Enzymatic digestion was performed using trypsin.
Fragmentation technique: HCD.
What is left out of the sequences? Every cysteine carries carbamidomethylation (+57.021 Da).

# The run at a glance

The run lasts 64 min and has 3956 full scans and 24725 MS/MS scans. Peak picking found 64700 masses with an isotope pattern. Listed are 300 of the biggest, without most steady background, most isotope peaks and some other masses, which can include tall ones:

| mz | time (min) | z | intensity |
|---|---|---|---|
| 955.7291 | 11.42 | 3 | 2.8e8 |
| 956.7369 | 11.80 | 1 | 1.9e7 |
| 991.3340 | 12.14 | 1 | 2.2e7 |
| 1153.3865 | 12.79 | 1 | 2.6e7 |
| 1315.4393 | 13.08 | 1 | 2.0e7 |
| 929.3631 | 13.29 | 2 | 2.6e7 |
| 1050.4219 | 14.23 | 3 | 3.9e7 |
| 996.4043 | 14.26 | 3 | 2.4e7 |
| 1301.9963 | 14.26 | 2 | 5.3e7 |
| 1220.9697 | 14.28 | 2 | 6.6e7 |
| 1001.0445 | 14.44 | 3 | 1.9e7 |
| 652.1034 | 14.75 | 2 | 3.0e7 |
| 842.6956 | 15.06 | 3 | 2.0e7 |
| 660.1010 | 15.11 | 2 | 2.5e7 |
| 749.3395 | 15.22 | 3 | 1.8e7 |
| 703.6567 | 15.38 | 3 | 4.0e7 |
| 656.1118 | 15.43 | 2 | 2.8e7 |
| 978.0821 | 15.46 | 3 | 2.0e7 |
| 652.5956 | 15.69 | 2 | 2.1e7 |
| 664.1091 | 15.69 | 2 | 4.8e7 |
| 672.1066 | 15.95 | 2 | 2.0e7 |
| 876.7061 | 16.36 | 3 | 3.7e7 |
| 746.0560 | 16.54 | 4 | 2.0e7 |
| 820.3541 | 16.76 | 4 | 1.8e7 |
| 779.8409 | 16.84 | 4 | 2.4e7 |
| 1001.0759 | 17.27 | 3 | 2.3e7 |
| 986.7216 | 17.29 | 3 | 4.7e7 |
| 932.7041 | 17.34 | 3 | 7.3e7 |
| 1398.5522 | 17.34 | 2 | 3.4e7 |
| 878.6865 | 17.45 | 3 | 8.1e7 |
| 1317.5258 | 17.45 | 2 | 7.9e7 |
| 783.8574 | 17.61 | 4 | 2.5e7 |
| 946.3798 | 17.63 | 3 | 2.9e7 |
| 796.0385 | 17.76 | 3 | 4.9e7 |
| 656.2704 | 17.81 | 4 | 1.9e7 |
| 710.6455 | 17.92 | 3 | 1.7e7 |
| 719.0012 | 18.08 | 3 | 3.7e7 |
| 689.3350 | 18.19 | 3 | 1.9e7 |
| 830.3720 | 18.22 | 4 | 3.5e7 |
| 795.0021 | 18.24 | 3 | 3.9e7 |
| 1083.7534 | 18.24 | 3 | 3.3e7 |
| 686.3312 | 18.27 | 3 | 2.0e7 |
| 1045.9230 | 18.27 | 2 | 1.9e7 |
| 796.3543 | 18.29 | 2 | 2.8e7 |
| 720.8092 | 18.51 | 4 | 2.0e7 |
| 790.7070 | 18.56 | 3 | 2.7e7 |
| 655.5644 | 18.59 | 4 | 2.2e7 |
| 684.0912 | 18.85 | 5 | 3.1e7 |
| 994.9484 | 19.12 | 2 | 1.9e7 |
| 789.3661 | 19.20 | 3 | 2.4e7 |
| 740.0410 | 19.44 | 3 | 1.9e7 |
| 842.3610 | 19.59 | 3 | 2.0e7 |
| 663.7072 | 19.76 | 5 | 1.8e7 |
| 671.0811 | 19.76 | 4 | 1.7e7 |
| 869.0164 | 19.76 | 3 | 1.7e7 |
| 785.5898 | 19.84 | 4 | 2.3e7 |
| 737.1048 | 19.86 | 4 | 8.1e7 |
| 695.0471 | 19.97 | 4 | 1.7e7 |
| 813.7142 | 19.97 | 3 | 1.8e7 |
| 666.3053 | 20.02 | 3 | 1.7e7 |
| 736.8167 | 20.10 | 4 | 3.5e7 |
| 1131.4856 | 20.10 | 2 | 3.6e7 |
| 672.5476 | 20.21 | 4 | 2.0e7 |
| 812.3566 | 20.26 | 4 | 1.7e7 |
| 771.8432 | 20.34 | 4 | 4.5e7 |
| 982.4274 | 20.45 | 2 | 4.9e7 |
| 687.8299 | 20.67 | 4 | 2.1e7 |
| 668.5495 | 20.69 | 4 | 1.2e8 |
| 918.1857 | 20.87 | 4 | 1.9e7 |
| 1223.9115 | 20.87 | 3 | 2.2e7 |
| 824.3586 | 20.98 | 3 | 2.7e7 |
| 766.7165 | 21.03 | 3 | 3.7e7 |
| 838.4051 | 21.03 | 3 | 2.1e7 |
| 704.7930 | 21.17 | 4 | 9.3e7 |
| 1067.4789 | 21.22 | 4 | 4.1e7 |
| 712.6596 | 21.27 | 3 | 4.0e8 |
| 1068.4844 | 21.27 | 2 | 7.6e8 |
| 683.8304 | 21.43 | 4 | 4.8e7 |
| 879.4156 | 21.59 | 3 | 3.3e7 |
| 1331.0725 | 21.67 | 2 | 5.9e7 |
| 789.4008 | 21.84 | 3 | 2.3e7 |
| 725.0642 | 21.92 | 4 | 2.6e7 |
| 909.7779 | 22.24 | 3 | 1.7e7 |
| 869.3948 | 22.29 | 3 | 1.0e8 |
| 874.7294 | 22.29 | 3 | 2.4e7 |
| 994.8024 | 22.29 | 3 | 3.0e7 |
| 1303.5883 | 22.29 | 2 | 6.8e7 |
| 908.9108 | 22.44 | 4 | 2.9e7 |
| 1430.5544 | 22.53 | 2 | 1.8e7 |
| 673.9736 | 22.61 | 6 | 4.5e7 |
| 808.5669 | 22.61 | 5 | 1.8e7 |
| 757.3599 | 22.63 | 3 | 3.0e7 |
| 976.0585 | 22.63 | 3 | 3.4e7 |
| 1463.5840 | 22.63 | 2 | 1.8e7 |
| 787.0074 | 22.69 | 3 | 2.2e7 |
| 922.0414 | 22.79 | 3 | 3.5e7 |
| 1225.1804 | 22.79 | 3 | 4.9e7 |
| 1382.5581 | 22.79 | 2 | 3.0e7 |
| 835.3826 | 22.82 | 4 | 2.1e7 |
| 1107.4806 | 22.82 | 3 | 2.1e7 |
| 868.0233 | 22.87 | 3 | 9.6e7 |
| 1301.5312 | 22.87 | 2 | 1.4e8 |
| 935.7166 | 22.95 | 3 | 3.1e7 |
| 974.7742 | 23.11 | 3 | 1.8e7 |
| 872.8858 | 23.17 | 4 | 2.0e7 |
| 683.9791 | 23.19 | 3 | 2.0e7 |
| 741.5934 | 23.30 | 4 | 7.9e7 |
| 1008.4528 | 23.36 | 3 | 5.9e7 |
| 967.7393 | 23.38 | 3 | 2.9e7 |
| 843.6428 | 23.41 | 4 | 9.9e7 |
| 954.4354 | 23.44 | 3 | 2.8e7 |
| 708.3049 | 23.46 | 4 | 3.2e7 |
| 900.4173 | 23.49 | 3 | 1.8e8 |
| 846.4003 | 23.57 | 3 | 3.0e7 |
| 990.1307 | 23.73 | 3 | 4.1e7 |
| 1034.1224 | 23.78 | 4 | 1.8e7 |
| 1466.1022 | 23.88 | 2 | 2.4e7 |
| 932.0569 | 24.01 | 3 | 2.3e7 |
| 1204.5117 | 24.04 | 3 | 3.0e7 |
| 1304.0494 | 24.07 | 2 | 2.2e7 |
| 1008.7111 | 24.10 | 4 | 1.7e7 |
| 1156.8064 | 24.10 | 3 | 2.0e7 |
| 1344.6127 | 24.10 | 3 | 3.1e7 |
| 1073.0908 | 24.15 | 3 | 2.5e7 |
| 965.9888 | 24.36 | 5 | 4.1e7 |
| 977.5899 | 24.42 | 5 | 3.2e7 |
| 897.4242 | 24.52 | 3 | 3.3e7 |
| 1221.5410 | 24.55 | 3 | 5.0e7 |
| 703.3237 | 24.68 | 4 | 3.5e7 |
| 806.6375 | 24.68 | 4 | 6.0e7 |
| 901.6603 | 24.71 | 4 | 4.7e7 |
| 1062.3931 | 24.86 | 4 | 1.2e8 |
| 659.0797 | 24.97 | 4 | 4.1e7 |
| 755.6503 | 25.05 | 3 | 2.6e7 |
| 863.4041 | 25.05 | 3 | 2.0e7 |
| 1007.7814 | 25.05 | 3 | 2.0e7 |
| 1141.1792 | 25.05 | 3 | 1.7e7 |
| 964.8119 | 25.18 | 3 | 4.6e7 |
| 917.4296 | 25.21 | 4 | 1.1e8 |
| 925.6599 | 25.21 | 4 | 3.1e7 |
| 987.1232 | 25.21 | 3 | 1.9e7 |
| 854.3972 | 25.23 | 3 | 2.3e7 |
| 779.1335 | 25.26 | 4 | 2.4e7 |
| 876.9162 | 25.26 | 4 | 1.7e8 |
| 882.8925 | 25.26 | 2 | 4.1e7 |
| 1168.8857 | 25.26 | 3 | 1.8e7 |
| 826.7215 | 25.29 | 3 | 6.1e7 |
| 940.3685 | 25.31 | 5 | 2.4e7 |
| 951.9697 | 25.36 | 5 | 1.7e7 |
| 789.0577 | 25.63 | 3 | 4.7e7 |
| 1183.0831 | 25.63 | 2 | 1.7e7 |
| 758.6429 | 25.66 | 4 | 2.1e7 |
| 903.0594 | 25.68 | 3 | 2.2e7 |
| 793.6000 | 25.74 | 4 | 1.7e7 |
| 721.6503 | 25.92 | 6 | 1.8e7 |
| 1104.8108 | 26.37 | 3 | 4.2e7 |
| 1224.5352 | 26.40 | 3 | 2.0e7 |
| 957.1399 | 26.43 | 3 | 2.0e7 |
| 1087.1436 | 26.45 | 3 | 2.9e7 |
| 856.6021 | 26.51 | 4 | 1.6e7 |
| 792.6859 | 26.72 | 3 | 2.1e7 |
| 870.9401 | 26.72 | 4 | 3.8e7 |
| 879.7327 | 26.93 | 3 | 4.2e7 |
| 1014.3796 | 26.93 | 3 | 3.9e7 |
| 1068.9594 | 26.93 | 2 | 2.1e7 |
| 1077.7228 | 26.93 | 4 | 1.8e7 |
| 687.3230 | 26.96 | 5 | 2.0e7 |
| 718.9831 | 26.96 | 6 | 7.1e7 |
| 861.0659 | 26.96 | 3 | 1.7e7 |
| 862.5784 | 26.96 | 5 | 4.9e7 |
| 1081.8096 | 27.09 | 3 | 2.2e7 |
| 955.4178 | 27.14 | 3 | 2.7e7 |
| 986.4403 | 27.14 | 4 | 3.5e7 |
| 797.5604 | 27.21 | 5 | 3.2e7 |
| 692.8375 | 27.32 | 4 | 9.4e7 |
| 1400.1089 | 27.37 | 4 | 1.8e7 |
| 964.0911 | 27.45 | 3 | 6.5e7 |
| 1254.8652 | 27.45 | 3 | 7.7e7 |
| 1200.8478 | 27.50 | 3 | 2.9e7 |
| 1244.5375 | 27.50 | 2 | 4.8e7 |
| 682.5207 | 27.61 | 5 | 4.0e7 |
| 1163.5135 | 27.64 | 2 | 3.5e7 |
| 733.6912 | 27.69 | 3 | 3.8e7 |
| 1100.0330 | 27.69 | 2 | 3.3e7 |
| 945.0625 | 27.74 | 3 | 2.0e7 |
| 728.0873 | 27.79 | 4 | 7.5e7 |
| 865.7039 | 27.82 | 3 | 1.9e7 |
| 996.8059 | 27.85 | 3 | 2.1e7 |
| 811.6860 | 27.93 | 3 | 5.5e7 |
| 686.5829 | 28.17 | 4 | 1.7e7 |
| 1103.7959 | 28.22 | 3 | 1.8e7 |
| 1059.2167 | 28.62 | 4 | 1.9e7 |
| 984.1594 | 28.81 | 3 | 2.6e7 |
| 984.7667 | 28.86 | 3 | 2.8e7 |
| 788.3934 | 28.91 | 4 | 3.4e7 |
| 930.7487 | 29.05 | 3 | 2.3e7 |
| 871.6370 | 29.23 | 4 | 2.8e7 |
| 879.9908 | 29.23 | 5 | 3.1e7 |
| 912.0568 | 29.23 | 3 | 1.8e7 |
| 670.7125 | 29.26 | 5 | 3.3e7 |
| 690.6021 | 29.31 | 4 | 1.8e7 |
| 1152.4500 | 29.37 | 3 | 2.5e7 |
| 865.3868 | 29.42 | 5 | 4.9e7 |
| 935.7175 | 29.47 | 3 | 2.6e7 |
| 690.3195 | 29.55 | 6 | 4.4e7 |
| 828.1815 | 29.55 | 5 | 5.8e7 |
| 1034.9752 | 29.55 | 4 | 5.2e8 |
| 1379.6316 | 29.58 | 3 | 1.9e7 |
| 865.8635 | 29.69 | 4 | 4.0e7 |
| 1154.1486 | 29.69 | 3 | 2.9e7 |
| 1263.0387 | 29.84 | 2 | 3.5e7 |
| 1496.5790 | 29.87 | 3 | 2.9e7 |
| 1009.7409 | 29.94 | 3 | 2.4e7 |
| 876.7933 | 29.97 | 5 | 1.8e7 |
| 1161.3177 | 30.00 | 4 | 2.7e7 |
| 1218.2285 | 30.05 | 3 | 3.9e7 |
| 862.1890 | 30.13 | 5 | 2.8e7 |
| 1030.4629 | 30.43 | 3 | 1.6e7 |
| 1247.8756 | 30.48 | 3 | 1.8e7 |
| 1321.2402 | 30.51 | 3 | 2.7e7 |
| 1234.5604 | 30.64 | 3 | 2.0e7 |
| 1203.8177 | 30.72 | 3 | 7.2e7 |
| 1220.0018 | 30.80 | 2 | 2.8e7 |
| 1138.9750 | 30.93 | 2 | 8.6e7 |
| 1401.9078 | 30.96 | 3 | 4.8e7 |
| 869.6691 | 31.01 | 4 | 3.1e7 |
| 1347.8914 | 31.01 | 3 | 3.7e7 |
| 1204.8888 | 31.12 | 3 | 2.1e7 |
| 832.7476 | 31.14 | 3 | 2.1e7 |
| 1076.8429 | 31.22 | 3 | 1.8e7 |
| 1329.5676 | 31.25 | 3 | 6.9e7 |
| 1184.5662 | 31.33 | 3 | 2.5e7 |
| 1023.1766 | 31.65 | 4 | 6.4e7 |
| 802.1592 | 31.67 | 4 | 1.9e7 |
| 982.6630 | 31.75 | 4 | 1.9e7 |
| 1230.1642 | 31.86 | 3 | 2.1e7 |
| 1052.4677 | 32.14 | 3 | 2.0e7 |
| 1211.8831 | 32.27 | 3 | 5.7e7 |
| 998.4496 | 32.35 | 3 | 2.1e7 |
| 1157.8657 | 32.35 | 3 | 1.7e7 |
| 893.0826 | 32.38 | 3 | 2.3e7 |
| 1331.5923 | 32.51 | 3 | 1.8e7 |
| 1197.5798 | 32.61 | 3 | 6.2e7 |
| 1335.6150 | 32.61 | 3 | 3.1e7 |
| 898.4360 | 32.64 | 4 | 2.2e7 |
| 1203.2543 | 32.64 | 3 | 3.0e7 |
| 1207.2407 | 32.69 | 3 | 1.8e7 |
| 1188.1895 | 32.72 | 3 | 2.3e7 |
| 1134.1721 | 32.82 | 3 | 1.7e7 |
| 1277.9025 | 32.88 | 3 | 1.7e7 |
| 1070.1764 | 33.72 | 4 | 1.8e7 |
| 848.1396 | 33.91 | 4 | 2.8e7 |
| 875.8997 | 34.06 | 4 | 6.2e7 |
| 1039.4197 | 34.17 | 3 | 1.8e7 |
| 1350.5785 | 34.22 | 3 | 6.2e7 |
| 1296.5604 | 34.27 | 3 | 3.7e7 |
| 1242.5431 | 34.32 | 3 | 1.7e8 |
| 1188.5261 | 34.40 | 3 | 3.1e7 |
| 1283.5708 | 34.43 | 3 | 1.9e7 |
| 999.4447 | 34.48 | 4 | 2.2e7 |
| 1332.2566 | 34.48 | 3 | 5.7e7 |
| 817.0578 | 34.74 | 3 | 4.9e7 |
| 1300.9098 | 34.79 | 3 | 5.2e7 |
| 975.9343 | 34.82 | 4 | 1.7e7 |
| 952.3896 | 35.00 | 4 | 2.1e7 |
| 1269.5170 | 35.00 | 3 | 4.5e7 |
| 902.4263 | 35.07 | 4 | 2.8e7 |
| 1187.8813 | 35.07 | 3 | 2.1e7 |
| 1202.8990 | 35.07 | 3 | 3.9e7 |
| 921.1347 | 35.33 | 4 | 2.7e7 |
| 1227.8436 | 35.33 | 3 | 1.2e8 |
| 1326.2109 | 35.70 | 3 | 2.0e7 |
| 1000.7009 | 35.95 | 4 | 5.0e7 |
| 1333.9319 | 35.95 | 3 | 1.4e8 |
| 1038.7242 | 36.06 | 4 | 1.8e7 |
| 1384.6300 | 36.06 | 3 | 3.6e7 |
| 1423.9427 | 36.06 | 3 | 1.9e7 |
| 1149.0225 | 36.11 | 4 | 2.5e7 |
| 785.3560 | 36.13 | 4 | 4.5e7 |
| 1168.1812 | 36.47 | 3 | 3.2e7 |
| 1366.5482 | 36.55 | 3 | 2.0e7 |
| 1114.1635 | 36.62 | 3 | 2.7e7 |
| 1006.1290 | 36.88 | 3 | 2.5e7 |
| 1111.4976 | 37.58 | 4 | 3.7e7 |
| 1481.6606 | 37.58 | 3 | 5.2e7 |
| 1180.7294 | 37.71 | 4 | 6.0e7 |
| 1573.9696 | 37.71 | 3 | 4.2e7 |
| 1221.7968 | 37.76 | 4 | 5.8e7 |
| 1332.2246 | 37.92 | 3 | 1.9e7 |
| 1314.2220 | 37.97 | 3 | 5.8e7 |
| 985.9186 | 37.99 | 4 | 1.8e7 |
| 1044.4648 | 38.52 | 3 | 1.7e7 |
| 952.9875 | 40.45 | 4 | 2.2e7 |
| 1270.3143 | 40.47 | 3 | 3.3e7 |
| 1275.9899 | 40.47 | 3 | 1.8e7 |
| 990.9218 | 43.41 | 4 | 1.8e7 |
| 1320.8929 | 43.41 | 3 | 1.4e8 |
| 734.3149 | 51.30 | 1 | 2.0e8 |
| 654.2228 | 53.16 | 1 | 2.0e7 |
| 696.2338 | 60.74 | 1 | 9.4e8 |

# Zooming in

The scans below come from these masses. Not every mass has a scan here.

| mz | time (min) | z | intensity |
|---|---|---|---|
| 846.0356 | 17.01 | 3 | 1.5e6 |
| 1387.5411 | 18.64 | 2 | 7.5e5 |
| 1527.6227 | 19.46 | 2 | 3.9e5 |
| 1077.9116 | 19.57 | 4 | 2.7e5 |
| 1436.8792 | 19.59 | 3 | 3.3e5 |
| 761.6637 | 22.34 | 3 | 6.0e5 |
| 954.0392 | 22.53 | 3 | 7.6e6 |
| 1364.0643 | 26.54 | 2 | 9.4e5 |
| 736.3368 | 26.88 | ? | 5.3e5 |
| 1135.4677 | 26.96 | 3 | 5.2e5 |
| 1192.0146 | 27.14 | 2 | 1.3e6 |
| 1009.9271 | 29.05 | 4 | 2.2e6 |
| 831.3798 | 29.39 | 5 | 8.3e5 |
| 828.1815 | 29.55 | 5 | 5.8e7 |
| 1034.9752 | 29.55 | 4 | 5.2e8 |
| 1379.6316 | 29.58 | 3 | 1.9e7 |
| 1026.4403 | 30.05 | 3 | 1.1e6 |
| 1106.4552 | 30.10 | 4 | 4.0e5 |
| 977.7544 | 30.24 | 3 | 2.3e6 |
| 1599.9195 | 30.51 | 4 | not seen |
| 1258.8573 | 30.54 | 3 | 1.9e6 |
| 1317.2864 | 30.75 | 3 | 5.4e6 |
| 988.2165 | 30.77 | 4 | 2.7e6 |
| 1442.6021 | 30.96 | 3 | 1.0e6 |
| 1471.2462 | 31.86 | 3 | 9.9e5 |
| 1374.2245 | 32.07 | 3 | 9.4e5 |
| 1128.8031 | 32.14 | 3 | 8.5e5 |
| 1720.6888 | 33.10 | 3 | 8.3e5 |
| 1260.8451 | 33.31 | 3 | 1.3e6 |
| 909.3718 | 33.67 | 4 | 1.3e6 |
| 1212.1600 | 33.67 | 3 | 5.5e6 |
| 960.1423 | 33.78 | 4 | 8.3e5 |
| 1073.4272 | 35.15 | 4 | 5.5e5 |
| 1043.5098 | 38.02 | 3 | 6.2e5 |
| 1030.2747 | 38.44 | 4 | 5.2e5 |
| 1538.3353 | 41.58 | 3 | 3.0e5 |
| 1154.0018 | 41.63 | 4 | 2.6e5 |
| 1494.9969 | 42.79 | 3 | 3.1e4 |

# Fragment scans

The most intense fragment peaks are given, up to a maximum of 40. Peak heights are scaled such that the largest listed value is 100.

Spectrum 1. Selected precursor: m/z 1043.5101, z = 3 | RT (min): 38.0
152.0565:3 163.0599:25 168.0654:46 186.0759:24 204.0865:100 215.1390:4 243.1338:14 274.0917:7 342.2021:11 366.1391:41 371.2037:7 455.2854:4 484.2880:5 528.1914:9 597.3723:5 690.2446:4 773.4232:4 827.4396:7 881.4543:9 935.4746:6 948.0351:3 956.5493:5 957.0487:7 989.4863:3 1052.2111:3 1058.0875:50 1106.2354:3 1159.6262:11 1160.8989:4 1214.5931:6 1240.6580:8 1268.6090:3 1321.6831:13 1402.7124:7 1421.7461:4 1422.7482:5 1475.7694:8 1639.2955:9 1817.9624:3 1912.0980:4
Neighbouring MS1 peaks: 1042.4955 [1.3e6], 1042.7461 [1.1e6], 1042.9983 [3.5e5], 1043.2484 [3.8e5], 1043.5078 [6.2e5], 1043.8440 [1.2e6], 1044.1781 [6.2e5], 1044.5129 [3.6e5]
Candidate: IEVLVSNATQFIILHSK carrying about 1216 Da of N-glycan of unsettled composition
Certainty: 0.90
Labelled peaks:
m/z 204.0865: HexNAc oxonium
m/z 1058.0875: Y1²⁺
m/z 168.0654: HexNAc-2H2O oxonium
m/z 366.1391: HexHexNAc oxonium
m/z 186.0759: HexNAc-H2O oxonium
m/z 243.1338: b(2)
m/z 1321.6831: Y4²⁺
m/z 342.2021: b(3)
m/z 1159.6262: Y2²⁺
m/z 528.1914: Hex2HexNAc oxonium
m/z 881.4543: Y4³⁺
m/z 1240.6580: Y3²⁺
m/z 957.0487: Y0²⁺ isotope
m/z 1402.7124: Y5²⁺
m/z 371.2037: y(3)
m/z 827.4396: Y3³⁺
m/z 935.4746: Y5³⁺
m/z 956.5493: Y0²⁺
m/z 484.2880: y(4)
m/z 597.3723: y(5)
m/z 1912.0980: Y0
m/z 215.1390: a(2)
m/z 773.4232: Y2³⁺
m/z 455.2854: b(4)

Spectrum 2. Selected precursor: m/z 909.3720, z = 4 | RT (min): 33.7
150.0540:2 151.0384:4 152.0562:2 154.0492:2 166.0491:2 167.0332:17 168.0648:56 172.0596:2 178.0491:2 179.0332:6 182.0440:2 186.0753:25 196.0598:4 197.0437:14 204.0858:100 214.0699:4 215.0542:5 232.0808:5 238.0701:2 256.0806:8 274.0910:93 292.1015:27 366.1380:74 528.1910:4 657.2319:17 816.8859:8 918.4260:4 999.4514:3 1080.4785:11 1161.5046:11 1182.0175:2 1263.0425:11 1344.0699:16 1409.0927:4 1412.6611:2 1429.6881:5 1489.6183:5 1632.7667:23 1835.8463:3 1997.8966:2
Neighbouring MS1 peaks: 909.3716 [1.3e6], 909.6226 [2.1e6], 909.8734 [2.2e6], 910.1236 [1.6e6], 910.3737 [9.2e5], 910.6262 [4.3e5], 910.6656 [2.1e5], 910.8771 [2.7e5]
Candidate: unassigned

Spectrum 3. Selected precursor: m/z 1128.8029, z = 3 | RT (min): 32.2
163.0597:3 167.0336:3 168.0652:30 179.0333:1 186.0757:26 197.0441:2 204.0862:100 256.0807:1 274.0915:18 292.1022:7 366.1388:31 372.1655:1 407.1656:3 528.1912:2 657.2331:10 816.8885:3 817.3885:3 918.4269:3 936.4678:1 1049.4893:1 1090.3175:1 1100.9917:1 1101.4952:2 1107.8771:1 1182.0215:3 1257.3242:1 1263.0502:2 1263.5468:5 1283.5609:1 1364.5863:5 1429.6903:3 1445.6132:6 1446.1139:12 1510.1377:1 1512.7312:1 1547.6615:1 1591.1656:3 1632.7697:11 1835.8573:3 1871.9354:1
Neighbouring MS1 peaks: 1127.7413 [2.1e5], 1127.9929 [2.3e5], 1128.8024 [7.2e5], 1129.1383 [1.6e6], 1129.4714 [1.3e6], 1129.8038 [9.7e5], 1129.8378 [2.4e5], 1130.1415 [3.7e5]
Candidate: no reliable match

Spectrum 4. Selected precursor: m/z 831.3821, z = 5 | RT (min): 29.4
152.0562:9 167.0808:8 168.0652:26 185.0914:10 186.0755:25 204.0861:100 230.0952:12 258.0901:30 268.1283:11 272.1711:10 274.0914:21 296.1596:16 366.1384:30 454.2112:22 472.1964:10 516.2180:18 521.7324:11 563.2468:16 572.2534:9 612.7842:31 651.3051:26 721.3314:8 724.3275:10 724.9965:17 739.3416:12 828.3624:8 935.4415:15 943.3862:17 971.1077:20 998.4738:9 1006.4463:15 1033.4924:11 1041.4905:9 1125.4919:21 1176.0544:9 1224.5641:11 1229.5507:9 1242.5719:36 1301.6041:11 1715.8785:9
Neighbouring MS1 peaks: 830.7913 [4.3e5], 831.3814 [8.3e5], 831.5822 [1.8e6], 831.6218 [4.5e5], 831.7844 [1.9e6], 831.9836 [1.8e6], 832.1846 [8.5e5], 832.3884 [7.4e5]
Candidate: unknown

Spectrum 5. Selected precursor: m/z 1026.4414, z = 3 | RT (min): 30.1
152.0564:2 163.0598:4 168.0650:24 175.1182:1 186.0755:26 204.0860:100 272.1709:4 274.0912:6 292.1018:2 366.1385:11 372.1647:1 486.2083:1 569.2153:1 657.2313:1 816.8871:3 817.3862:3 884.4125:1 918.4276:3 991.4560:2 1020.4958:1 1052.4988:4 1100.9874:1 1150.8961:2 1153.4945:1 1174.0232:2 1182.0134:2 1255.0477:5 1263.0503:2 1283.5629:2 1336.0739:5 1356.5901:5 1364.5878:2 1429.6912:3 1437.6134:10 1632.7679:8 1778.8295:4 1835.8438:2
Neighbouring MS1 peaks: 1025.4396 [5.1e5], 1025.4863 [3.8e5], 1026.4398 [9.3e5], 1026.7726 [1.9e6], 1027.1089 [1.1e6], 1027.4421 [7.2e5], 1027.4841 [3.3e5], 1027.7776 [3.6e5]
Candidate: SFHNFTLCYIK, glycosylated (about 1648 Da of glycan, composition uncertain)
Certainty: 0.90
Labelled peaks:
m/z 204.0860: HexNAc oxonium
m/z 186.0755: HexNAc-H2O oxonium
m/z 168.0650: HexNAc-2H2O oxonium
m/z 366.1385: HexHexNAc oxonium
m/z 1632.7679: Y1
m/z 1778.8295: Y1+Fuc
m/z 817.3862: Y1²⁺ isotope
m/z 816.8871: Y1²⁺
m/z 1429.6912: Y0
m/z 918.4276: Y2²⁺
m/z 1835.8438: Y2
m/z 1283.5629: b(10)
m/z 991.4560: Y2+Fuc²⁺
m/z 1153.4945: b(9)-NH3
m/z 372.1647: b(3)
m/z 486.2083: b(4)

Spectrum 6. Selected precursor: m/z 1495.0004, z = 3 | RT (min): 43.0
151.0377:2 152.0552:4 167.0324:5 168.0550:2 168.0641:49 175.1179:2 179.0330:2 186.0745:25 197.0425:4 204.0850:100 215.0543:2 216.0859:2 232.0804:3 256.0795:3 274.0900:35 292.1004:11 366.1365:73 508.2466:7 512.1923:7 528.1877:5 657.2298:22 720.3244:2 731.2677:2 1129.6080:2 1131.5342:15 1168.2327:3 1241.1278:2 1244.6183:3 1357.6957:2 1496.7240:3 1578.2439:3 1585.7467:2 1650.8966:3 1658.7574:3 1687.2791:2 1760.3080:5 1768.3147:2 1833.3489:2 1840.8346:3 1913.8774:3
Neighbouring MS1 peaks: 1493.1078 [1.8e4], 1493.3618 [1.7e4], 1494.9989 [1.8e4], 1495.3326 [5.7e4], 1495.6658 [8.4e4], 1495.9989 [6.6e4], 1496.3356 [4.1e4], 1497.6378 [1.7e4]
Candidate: no reliable match

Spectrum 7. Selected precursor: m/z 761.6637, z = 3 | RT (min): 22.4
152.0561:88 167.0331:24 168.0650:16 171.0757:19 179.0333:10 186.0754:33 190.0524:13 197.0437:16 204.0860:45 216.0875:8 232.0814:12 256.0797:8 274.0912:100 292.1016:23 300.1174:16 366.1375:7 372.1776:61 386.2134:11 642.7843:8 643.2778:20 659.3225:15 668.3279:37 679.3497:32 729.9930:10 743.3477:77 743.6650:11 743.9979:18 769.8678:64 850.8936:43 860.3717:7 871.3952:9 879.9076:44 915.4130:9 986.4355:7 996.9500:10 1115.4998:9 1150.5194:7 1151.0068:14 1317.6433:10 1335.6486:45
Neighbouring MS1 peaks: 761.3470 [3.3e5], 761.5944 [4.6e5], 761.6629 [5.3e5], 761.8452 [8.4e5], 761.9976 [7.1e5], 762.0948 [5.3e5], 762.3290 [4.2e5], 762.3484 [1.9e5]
Candidate: unknown

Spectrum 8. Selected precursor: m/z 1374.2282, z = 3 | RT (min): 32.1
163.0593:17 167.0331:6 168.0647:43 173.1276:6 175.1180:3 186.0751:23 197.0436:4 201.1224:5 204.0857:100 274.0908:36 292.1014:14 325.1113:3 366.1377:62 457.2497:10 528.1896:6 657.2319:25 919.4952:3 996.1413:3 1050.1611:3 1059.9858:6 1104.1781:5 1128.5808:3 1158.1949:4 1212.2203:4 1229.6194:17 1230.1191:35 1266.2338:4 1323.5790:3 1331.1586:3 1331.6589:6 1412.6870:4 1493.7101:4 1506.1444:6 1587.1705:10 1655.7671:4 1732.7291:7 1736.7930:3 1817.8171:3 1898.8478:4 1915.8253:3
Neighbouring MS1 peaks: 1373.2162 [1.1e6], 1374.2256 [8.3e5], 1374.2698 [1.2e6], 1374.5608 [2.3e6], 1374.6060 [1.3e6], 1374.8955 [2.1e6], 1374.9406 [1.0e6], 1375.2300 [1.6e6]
Candidate: unidentified

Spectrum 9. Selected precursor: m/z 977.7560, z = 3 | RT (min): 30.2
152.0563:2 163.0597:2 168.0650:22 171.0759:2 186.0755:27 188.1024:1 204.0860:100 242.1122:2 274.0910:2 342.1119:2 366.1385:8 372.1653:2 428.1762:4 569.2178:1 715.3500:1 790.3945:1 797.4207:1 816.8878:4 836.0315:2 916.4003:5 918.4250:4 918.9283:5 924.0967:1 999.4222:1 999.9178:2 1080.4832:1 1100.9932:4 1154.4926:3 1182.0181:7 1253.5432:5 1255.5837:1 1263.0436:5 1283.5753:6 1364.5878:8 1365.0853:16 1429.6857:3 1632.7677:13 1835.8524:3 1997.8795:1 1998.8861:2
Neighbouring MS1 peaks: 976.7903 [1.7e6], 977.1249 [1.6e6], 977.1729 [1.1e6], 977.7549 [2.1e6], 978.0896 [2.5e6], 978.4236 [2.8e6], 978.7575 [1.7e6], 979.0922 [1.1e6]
Candidate: SFHN(+1501.56)FTLCYIK
Certainty: 0.90
Labelled peaks:
m/z 204.0860: HexNAc oxonium
m/z 186.0755: HexNAc-H2O oxonium
m/z 168.0650: HexNAc-2H2O oxonium
m/z 1632.7677: Y1
m/z 366.1385: HexHexNAc oxonium
m/z 1283.5753: b(10)
m/z 918.9283: Y2²⁺ isotope
m/z 918.4250: Y2²⁺
m/z 816.8878: Y1²⁺
m/z 1835.8524: Y2
m/z 1429.6857: Y0
m/z 1998.8861: Y3 isotope
m/z 372.1653: b(3)
m/z 1080.4832: Y4²⁺
m/z 1997.8795: Y3
m/z 797.4207: y(6)
m/z 715.3500: Y0²⁺

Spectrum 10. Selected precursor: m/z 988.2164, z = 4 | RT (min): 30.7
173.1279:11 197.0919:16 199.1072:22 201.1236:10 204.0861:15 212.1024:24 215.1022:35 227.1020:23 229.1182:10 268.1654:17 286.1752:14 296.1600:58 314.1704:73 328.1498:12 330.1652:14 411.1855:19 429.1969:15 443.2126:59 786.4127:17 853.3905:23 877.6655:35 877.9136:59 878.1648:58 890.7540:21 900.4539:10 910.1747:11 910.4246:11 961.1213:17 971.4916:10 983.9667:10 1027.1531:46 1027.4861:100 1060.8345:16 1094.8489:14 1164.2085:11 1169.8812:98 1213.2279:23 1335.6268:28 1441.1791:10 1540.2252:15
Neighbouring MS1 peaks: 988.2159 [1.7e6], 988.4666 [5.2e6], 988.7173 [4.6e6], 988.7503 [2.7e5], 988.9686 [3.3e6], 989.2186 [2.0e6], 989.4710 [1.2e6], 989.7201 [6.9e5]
Candidate: (+42.01)-ATVEPETTPTPNPPTTEEEKTESNQEVANPEHYIK
Certainty: 0.90
Labelled peaks:
m/z 1027.4861: y(27)³⁺ isotope
m/z 1169.8812: y(31)³⁺
m/z 314.1704: b(3)
m/z 443.2126: b(4)
m/z 296.1600: b(3)-H2O
m/z 1027.1531: y(27)³⁺
m/z 215.1022: b(2)
m/z 1335.6268: y(23)²⁺
m/z 212.1024: PN internal
m/z 853.3905: b(8)-H2O
m/z 227.1020: EP internal
m/z 199.1072: TP internal
m/z 890.7540: y(23)³⁺
m/z 961.1213: y(25)³⁺
m/z 786.4127: y(6)
m/z 1060.8345: y(28)³⁺
m/z 197.0919: b(2)-H2O
m/z 429.1969: PETT internal
m/z 1540.2252: y(27)²⁺
m/z 330.1652: TVE internal
m/z 286.1752: a(3)
m/z 328.1498: PET internal
m/z 173.1279: TV-CO internal
m/z 983.9667: p-NH3⁴⁺
m/z 201.1236: TV internal
m/z 229.1182: VE internal
m/z 971.4916: y(8)
m/z 900.4539: y(7)
m/z 1441.1791: y(25)²⁺

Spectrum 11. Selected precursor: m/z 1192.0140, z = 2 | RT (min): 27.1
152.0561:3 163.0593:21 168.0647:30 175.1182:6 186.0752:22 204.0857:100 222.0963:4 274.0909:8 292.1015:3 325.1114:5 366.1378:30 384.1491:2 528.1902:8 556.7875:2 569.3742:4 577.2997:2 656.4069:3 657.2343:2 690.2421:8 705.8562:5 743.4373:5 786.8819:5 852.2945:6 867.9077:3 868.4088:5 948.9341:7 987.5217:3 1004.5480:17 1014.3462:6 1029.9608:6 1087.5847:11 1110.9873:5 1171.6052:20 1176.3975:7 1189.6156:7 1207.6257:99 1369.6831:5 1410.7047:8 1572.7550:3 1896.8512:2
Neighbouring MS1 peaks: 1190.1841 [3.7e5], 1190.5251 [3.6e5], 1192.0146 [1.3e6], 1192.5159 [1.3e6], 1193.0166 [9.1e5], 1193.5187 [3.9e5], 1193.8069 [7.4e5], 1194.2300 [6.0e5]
Candidate: NFSSPILAR plus an N-glycan near 1378 Da; its composition is open
Certainty: 0.90
Labelled peaks:
m/z 204.0857: HexNAc oxonium
m/z 1207.6257: Y1
m/z 168.0647: HexNAc-2H2O oxonium
m/z 366.1378: HexHexNAc oxonium
m/z 186.0752: HexNAc-H2O oxonium
m/z 1004.5480: Y0
m/z 528.1902: Hex2HexNAc oxonium
m/z 1410.7047: Y2
m/z 948.9341: Y5²⁺
m/z 175.1182: y(1)
m/z 743.4373: y(7)
m/z 705.8562: Y2²⁺
m/z 868.4088: Y4²⁺ isotope
m/z 786.8819: Y3²⁺
m/z 569.3742: y(5)
m/z 1572.7550: Y3
m/z 867.9077: Y4²⁺
m/z 656.4069: y(6)
m/z 1896.8512: Y5

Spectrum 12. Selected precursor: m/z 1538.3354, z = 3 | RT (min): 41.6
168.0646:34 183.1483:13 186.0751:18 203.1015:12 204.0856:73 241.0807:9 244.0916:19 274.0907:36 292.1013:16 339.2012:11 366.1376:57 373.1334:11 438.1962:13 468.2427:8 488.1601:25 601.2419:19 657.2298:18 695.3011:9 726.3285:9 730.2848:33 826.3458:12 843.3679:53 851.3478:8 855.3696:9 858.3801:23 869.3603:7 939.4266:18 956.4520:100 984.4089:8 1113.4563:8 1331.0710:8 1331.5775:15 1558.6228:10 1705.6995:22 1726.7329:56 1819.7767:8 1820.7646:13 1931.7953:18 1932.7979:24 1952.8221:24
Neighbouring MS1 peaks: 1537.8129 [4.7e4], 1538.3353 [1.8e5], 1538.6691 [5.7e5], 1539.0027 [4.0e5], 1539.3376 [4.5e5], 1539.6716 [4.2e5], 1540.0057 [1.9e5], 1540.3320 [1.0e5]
Candidate: NEEDIEIIPIQEEEEEETETNFPEPPQDQESSPIENDSSP
Certainty: 0.90
Labelled peaks:
m/z 956.4520: b(8)
m/z 1726.7329: y(16)
m/z 843.3679: b(7)
m/z 730.2848: b(6)
m/z 488.1601: b(4)
m/z 1952.8221: y(18)
m/z 858.3801: y(8)
m/z 601.2419: b(5)
m/z 244.0916: b(2)
m/z 939.4266: b(8)-NH3
m/z 438.1962: PPQD internal
m/z 203.1015: y(2)
m/z 826.3458: b(7)-NH3
m/z 339.2012: PIQ internal
m/z 373.1334: b(3)
m/z 726.3285: PIQEEE internal
m/z 468.2427: PIQE internal

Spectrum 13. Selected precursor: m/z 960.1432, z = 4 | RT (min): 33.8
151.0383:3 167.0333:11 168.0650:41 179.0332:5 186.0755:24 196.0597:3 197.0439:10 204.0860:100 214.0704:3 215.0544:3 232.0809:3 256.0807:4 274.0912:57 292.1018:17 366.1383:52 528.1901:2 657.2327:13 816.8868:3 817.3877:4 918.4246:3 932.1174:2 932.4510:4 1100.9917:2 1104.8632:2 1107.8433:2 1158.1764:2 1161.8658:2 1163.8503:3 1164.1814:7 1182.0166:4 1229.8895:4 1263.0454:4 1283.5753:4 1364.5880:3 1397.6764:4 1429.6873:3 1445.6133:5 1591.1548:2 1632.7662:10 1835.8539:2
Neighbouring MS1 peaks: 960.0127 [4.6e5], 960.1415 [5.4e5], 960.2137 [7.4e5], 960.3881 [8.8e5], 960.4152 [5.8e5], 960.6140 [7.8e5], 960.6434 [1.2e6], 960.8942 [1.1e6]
Candidate: unknown

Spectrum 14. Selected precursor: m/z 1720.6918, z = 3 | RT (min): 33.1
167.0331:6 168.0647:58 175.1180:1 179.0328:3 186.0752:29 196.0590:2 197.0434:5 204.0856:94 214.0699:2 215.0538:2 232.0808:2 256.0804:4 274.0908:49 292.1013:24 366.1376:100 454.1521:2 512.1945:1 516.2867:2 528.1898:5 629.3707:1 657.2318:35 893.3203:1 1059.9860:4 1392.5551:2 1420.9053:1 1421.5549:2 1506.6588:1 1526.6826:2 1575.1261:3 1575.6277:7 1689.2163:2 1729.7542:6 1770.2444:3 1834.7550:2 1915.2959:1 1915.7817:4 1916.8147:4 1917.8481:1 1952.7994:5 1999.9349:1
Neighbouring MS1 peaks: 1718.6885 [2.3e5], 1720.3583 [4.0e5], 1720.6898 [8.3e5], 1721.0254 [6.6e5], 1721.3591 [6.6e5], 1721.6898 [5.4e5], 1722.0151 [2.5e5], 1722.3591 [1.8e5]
Candidate: none found

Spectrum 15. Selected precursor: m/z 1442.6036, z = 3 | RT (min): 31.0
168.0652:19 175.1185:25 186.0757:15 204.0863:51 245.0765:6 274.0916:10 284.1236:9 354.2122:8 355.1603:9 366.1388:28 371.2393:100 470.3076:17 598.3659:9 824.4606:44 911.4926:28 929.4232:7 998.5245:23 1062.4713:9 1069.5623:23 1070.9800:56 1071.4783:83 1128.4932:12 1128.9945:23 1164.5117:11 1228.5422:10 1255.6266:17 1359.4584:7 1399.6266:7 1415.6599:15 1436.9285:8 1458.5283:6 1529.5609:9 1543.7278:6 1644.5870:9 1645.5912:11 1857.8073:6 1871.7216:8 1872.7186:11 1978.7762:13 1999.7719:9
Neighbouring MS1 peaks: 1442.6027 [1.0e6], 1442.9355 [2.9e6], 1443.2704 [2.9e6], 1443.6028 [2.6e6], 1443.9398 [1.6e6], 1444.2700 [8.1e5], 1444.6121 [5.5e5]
Candidate: (-17.03)-QEDEQDTDYDHVADGGLQADPGEGEQQCGEASSPEQVPVR
Certainty: 0.99
Labelled peaks:
m/z 371.2393: y(3)
m/z 1071.4783: y(20)²⁺ isotope
m/z 1070.9800: y(20)²⁺
m/z 824.4606: y(7)
m/z 911.4926: y(8)
m/z 175.1185: y(1)
m/z 1069.5623: y(10)
m/z 998.5245: y(9)
m/z 1128.9945: y(21)²⁺ isotope
m/z 1255.6266: y(12)
m/z 470.3076: y(4)
m/z 1415.6599: y(13)
m/z 1128.4932: y(21)²⁺
m/z 1872.7186: b(17) isotope
m/z 1645.5912: b(14) isotope
m/z 1999.7719: b(18)
m/z 598.3659: y(5)
m/z 1062.4713: y(20)-NH3²⁺
m/z 284.1236: ADP internal
m/z 1529.5609: b(13)
m/z 355.1603: PEQ internal
m/z 1644.5870: b(14)
m/z 1436.9285: p-NH3³⁺
m/z 1871.7216: b(17)
m/z 354.2122: y(3)-NH3
m/z 1359.4584: b(11)
m/z 929.4232: y(17)²⁺
m/z 245.0765: ED internal
m/z 1458.5283: b(12)

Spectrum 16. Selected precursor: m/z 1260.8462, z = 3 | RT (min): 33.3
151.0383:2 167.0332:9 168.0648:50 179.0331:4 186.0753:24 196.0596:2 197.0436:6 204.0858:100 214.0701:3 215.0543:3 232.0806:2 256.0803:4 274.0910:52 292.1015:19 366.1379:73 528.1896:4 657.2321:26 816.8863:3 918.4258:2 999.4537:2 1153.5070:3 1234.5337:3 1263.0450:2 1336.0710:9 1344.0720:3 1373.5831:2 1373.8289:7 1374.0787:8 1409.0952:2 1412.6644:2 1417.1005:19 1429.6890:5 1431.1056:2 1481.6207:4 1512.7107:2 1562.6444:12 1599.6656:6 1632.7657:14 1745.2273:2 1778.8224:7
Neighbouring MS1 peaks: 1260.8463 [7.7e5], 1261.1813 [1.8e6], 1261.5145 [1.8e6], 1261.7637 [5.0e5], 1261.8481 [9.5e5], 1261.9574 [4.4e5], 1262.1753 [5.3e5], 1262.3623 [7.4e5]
Candidate: no peptide assigned

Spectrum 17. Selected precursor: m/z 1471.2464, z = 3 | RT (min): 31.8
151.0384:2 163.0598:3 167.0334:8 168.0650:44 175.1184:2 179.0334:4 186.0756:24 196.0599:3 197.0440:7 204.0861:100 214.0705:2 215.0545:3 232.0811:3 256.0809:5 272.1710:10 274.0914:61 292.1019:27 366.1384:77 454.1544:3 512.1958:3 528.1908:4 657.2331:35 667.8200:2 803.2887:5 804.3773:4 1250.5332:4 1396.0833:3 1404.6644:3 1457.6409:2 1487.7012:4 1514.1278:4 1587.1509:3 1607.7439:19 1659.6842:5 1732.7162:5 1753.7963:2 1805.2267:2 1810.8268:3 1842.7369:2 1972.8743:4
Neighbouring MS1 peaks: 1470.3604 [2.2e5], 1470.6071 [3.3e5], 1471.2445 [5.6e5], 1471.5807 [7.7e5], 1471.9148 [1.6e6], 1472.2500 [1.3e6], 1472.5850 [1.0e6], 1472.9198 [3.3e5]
Candidate: unassigned

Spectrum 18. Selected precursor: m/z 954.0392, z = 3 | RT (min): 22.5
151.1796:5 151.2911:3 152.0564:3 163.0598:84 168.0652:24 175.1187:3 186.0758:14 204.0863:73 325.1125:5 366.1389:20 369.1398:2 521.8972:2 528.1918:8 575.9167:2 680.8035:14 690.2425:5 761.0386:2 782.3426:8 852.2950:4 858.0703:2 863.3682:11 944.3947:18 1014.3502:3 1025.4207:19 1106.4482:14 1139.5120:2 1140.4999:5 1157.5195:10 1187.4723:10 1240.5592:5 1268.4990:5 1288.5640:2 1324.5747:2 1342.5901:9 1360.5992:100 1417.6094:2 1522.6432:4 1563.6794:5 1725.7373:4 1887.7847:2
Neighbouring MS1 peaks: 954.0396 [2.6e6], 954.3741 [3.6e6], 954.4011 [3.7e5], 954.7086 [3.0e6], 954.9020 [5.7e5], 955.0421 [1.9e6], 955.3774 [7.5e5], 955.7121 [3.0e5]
Candidate: no confident match

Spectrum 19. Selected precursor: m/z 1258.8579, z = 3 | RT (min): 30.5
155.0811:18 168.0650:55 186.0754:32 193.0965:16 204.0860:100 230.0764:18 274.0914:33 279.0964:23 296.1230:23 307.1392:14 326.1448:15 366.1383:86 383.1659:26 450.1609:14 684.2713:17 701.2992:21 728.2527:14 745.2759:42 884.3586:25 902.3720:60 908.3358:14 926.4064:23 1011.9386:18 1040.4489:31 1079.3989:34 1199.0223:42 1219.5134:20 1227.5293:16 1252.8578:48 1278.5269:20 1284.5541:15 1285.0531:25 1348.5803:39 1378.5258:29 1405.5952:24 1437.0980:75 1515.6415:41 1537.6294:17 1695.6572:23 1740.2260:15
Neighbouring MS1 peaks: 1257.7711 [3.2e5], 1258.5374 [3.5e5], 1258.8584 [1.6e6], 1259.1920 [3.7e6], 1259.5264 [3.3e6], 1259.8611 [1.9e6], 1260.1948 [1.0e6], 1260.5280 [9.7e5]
Candidate: CTCKLGFAGDGYQCSPIDPCRAGN(+0.98)GGCHGLATCR
Certainty: 0.35
Not ruled out: CTCKLGFAGDGYQ(+0.98)CSPIDPCRAGNGGCHGLATCR, probability 0.05; none of these, probability 0.60
Labelled peaks for the first candidate:
m/z 1252.8578: p-H2O³⁺

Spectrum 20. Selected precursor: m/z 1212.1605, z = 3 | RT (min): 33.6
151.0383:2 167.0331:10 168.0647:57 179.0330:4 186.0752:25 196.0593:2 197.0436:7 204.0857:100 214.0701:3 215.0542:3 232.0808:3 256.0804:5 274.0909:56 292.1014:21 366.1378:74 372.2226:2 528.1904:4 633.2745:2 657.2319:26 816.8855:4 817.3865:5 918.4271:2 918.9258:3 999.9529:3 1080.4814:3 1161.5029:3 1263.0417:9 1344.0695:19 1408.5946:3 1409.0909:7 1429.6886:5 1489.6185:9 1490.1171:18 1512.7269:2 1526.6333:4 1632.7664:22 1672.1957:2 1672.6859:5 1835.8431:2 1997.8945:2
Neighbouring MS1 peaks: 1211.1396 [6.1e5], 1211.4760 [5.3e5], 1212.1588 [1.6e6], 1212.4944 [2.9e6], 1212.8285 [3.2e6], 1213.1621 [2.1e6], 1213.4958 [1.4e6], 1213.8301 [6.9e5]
Candidate: no peptide assigned

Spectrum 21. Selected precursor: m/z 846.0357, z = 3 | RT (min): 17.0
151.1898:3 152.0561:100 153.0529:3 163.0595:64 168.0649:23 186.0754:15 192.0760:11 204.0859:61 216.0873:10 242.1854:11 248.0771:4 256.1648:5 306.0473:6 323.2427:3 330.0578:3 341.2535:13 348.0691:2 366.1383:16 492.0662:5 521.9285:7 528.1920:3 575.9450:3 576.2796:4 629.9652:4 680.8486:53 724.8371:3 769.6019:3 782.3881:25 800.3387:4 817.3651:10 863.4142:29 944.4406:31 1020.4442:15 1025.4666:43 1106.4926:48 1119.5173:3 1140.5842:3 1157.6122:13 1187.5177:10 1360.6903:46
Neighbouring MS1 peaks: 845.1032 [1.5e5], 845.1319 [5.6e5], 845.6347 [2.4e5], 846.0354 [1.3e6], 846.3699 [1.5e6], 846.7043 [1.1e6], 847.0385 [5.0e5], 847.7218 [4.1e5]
Candidate: LKVPESENN(+1378.48)K
Certainty: 0.90
Labelled peaks:
m/z 204.0859: HexNAc oxonium
m/z 680.8486: Y1²⁺
m/z 1360.6903: Y1
m/z 1025.4666: Y5²⁺
m/z 944.4406: Y4²⁺
m/z 863.4142: Y3²⁺
m/z 782.3881: Y2²⁺
m/z 168.0649: HexNAc-2H2O oxonium
m/z 366.1383: HexHexNAc oxonium
m/z 186.0754: HexNAc-H2O oxonium
m/z 1157.6122: Y0
m/z 341.2535: b(3)
m/z 242.1854: b(2)
m/z 817.3651: y(7)
m/z 521.9285: Y2³⁺
m/z 800.3387: y(7)-NH3
m/z 576.2796: Y3³⁺ isotope
m/z 629.9652: Y4³⁺
m/z 575.9450: Y3³⁺
m/z 528.1920: Hex2HexNAc oxonium
m/z 323.2427: b(3)-H2O

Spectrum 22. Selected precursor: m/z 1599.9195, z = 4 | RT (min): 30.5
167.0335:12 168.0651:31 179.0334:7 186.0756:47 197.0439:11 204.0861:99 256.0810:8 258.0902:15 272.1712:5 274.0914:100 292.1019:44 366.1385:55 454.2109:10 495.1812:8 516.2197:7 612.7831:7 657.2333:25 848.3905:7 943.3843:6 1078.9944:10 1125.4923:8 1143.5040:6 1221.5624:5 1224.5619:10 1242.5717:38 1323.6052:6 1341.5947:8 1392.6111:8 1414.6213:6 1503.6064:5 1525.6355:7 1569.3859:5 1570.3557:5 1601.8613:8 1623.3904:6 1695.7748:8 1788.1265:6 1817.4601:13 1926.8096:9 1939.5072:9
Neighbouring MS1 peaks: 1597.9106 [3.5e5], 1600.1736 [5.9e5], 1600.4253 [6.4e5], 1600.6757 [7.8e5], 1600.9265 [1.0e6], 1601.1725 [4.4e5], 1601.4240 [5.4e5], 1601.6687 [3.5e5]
Candidate: no reliable match

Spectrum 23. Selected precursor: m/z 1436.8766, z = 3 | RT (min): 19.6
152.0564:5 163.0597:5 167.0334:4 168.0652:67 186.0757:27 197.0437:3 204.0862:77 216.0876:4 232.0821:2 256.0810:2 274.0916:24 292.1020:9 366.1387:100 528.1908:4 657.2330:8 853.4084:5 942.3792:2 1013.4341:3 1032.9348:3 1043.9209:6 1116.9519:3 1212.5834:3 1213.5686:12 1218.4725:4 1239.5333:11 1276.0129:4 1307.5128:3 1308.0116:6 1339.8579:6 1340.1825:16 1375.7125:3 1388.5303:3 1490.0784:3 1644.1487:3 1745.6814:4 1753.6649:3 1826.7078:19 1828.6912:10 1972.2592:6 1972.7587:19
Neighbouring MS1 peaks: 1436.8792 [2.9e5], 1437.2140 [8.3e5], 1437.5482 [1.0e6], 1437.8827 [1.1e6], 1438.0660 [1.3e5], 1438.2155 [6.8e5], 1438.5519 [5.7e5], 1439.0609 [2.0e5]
Candidate: GPN(+2424.87)CSEPECPGNCHLR
Certainty: 0.90
Labelled peaks:
m/z 366.1387: HexHexNAc oxonium
m/z 204.0862: HexNAc oxonium
m/z 168.0652: HexNAc-2H2O oxonium
m/z 186.0757: HexNAc-H2O oxonium
m/z 274.0916: NeuAc-H2O oxonium
m/z 1826.7078: y(15)
m/z 1239.5333: y(10)
m/z 292.1020: NeuAc oxonium
m/z 657.2330: HexHexNAcNeuAc oxonium
m/z 1043.9209: Y1²⁺
m/z 1308.0116: Y4²⁺ isotope
m/z 853.4084: y(7)
m/z 1218.4725: Y2+Fuc²⁺
m/z 528.1908: Hex2HexNAc oxonium
m/z 1388.5303: Y5²⁺
m/z 1307.5128: Y4²⁺
m/z 1116.9519: Y1+Fuc²⁺
m/z 1013.4341: y(8)
m/z 942.3792: Y0²⁺

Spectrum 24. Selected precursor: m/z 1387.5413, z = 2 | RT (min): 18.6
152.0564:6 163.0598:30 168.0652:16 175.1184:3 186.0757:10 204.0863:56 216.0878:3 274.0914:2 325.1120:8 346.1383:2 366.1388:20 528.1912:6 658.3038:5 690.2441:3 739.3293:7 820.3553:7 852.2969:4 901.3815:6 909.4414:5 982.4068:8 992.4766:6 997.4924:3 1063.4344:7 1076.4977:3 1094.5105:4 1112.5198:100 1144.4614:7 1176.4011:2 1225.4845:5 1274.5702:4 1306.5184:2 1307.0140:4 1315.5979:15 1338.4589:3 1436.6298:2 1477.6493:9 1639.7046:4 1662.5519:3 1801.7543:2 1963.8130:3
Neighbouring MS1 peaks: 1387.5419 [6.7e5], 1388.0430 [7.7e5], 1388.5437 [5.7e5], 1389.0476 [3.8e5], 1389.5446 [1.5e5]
Candidate: no confident match

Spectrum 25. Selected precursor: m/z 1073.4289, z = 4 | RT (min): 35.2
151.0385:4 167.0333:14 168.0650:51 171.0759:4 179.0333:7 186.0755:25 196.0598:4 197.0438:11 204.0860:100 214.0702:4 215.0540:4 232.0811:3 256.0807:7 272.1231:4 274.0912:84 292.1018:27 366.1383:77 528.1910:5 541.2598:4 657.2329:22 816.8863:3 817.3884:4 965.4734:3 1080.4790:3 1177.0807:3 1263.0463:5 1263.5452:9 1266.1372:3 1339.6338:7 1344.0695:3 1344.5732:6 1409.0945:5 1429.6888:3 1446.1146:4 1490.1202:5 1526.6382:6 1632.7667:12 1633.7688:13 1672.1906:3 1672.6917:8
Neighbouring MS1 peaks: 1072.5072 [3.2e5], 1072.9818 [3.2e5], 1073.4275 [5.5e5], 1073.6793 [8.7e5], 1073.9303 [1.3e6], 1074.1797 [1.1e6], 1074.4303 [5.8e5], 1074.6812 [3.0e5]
Candidate: no reliable match

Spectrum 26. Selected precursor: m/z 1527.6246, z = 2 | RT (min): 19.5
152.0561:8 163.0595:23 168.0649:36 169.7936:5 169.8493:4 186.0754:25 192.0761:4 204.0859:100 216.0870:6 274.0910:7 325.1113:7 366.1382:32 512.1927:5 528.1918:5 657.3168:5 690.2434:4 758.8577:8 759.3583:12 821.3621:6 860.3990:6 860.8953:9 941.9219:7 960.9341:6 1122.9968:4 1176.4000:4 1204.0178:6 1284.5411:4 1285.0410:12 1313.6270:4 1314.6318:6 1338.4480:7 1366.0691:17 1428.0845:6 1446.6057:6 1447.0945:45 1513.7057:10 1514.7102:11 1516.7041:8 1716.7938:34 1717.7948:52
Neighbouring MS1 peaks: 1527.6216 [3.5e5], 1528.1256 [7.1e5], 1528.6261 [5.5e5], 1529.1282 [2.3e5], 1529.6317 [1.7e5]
Candidate: unidentified

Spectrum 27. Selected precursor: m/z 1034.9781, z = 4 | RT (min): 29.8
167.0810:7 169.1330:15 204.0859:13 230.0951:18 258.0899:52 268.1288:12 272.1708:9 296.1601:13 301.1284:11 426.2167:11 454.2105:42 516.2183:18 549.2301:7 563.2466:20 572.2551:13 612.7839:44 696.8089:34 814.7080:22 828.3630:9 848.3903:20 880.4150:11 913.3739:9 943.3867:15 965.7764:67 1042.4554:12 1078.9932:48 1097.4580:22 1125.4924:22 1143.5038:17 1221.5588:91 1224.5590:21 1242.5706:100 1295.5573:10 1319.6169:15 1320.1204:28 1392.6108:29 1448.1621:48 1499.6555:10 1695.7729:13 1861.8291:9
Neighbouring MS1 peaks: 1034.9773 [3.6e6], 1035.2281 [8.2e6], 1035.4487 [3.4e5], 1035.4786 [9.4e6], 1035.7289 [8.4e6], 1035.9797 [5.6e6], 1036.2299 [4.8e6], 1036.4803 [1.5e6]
Candidate: HYTNPSQDVTVPCPVPSTPPTPSPSTPPTPSPSCCHPR
Certainty: 0.90
Labelled peaks:
m/z 1242.5706: b(11)
m/z 1221.5588: y(23)²⁺
m/z 965.7764: y(27)³⁺
m/z 258.0899: PC internal
m/z 1078.9932: y(20)²⁺
m/z 1448.1621: y(27)²⁺
m/z 612.7839: b(11)-H2O²⁺
m/z 454.2105: VPCP internal
m/z 696.8089: y(12)²⁺
m/z 1392.6108: y(12)
m/z 1320.1204: y(25)²⁺ isotope
m/z 1097.4580: y(9)
m/z 1125.4924: b(10)-H2O
m/z 814.7080: y(23)³⁺
m/z 1224.5590: b(11)-H2O
m/z 848.3903: b(15)²⁺
m/z 563.2466: b(10)-H2O²⁺
m/z 230.0951: PC-CO internal
m/z 516.2183: b(4)
m/z 1143.5038: b(10)
m/z 943.3867: b(8)
m/z 1319.6169: y(25)²⁺
m/z 1695.7729: b(15)
m/z 296.1601: TPP internal
m/z 572.2551: b(10)²⁺
m/z 1042.4554: b(9)
m/z 301.1284: b(2)
m/z 1499.6555: b(13)
m/z 1295.5573: y(11)
m/z 272.1708: y(2)
m/z 913.3739: y(7)
m/z 1861.8291: y(17)
m/z 828.3630: b(7)
m/z 549.2301: y(9)²⁺

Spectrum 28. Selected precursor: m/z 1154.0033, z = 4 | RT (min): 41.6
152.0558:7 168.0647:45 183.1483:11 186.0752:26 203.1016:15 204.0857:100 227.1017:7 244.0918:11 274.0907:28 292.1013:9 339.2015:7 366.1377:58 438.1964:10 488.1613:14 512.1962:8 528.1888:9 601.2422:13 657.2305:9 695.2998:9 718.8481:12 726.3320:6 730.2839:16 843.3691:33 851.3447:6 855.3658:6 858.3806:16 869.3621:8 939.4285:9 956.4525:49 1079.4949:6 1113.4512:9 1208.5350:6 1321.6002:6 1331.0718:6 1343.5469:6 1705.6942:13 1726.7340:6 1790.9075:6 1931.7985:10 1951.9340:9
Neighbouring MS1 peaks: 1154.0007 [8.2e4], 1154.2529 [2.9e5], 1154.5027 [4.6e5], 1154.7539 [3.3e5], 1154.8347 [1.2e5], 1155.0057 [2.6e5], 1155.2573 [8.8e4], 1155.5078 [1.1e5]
The same neutral mass as scan 12, at another charge and at about the same time. Shared peaks include scan 12's b(4), b(5), b(6), b(7), b(8), y(2), y(8) and y(16).
Candidate: NEEDIEIIPIQEEEEEETETNFPEPPQDQESSPIENDSSP
Certainty: 0.60
Not ruled out: none of these, probability 0.40
Labelled peaks:
m/z 956.4525: b(8)
m/z 843.3691: b(7)
m/z 730.2839: b(6)
m/z 858.3806: y(8)
m/z 203.1016: y(2)
m/z 488.1613: b(4)
m/z 601.2422: b(5)
m/z 244.0918: b(2)
m/z 438.1964: PPQD internal
m/z 939.4285: b(8)-NH3
m/z 695.2998: PPQDQE internal
m/z 339.2015: PIQ internal
m/z 1726.7340: y(16)
m/z 726.3320: PIQEEE internal

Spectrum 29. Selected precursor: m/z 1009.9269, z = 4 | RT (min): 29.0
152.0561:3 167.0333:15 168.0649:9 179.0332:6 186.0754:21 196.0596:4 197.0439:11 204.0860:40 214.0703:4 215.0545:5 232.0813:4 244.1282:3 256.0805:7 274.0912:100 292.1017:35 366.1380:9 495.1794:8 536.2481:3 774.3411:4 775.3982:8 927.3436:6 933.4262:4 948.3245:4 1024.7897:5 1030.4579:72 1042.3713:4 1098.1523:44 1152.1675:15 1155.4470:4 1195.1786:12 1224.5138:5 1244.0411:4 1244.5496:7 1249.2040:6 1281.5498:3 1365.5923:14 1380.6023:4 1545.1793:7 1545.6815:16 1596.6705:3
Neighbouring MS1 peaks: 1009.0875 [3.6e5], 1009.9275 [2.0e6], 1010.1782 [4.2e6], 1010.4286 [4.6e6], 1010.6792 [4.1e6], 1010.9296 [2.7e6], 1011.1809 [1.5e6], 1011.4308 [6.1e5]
Candidate: unknown

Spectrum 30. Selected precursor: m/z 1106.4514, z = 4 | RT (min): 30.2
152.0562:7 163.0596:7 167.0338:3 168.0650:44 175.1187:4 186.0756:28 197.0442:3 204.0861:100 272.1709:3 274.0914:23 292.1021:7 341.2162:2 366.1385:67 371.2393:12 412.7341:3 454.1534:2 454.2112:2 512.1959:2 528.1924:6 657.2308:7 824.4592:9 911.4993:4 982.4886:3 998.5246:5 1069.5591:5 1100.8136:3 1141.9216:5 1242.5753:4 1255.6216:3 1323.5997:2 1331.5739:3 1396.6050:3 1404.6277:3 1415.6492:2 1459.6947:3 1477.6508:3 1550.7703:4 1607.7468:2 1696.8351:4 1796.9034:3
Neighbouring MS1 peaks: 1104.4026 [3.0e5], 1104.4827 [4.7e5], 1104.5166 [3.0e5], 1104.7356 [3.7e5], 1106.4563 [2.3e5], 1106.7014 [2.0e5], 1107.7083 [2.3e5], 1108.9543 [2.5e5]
Candidate: QEDEQDTDY(+79.97)DHVADGGLQADPGEGEQQCGEASSPEQVPVR
Certainty: 0.50
Not ruled out: QEDEQDT(+79.97)DYDHVADGGLQADPGEGEQQCGEASSPEQVPVR, probability 0.10; none of these, probability 0.40
These differ only in where the modification sits.
Labelled peaks for the first candidate:
m/z 371.2393: y(3)
m/z 824.4592: y(7)
m/z 1141.9216: b(20)²⁺
m/z 1069.5591: y(10)
m/z 998.5246: y(9)
m/z 911.4993: y(8)
m/z 175.1187: y(1)
m/z 412.7341: y(7)²⁺
m/z 1255.6216: y(12)
m/z 1415.6492: y(13)

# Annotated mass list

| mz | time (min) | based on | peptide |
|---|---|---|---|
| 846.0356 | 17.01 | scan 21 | LKVPESENN(+1378.48)K |
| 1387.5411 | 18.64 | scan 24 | not assigned |
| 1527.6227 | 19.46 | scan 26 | not assigned |
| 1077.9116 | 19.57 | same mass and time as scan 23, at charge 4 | GPN(+2424.87)CSEPECPGNCHLR |
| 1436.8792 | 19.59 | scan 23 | GPN(+2424.87)CSEPECPGNCHLR |
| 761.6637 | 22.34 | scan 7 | not assigned |
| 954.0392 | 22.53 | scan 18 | not assigned |
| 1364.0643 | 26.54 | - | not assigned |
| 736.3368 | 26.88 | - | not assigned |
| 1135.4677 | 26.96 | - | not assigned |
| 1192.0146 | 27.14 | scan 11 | NFSSPILAR with an N-glycan of about 1378 Da, composition not settled |
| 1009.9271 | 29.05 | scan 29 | not assigned |
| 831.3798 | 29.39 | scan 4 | not assigned |
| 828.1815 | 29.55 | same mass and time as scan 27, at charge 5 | HYTNPSQDVTVPCPVPSTPPTPSPSTPPTPSPSCCHPR |
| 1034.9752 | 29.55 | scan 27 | HYTNPSQDVTVPCPVPSTPPTPSPSTPPTPSPSCCHPR |
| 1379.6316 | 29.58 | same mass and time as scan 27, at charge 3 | HYTNPSQDVTVPCPVPSTPPTPSPSTPPTPSPSCCHPR |
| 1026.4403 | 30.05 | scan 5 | SFHNFTLCYIK with an N-glycan of about 1648 Da, composition not settled |
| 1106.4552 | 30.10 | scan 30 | QEDEQDTDY(+79.97)DHVADGGLQADPGEGEQQCGEASSPEQVPVR (only a guess) |
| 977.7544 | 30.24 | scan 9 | SFHN(+1501.56)FTLCYIK |
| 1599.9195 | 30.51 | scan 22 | not assigned |
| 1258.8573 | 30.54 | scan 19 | CTCKLGFAGDGYQCSPIDPCRAGN(+0.98)GGCHGLATCR (only a guess) |
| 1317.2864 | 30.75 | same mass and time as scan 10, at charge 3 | (+42.01)-ATVEPETTPTPNPPTTEEEKTESNQEVANPEHYIK |
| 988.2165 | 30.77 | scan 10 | (+42.01)-ATVEPETTPTPNPPTTEEEKTESNQEVANPEHYIK |
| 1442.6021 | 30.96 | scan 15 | (-17.03)-QEDEQDTDYDHVADGGLQADPGEGEQQCGEASSPEQVPVR |
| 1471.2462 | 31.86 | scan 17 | not assigned |
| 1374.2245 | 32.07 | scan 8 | not assigned |
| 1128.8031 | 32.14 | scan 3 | not assigned |
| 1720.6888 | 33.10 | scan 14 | not assigned |
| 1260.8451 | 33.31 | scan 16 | not assigned |
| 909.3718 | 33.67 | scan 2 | not assigned |
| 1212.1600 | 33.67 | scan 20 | not assigned |
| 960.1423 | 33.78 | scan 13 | not assigned |
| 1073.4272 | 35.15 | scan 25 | not assigned |
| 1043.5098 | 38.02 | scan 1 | IEVLVSNATQFIILHSK carrying about 1216 Da of N-glycan of unsettled composition |
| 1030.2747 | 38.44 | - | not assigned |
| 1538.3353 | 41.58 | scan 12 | NEEDIEIIPIQEEEEEETETNFPEPPQDQESSPIENDSSP |
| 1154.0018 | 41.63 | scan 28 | NEEDIEIIPIQEEEEEETETNFPEPPQDQESSPIENDSSP (uncertain) |
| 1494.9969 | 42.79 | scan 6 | not assigned |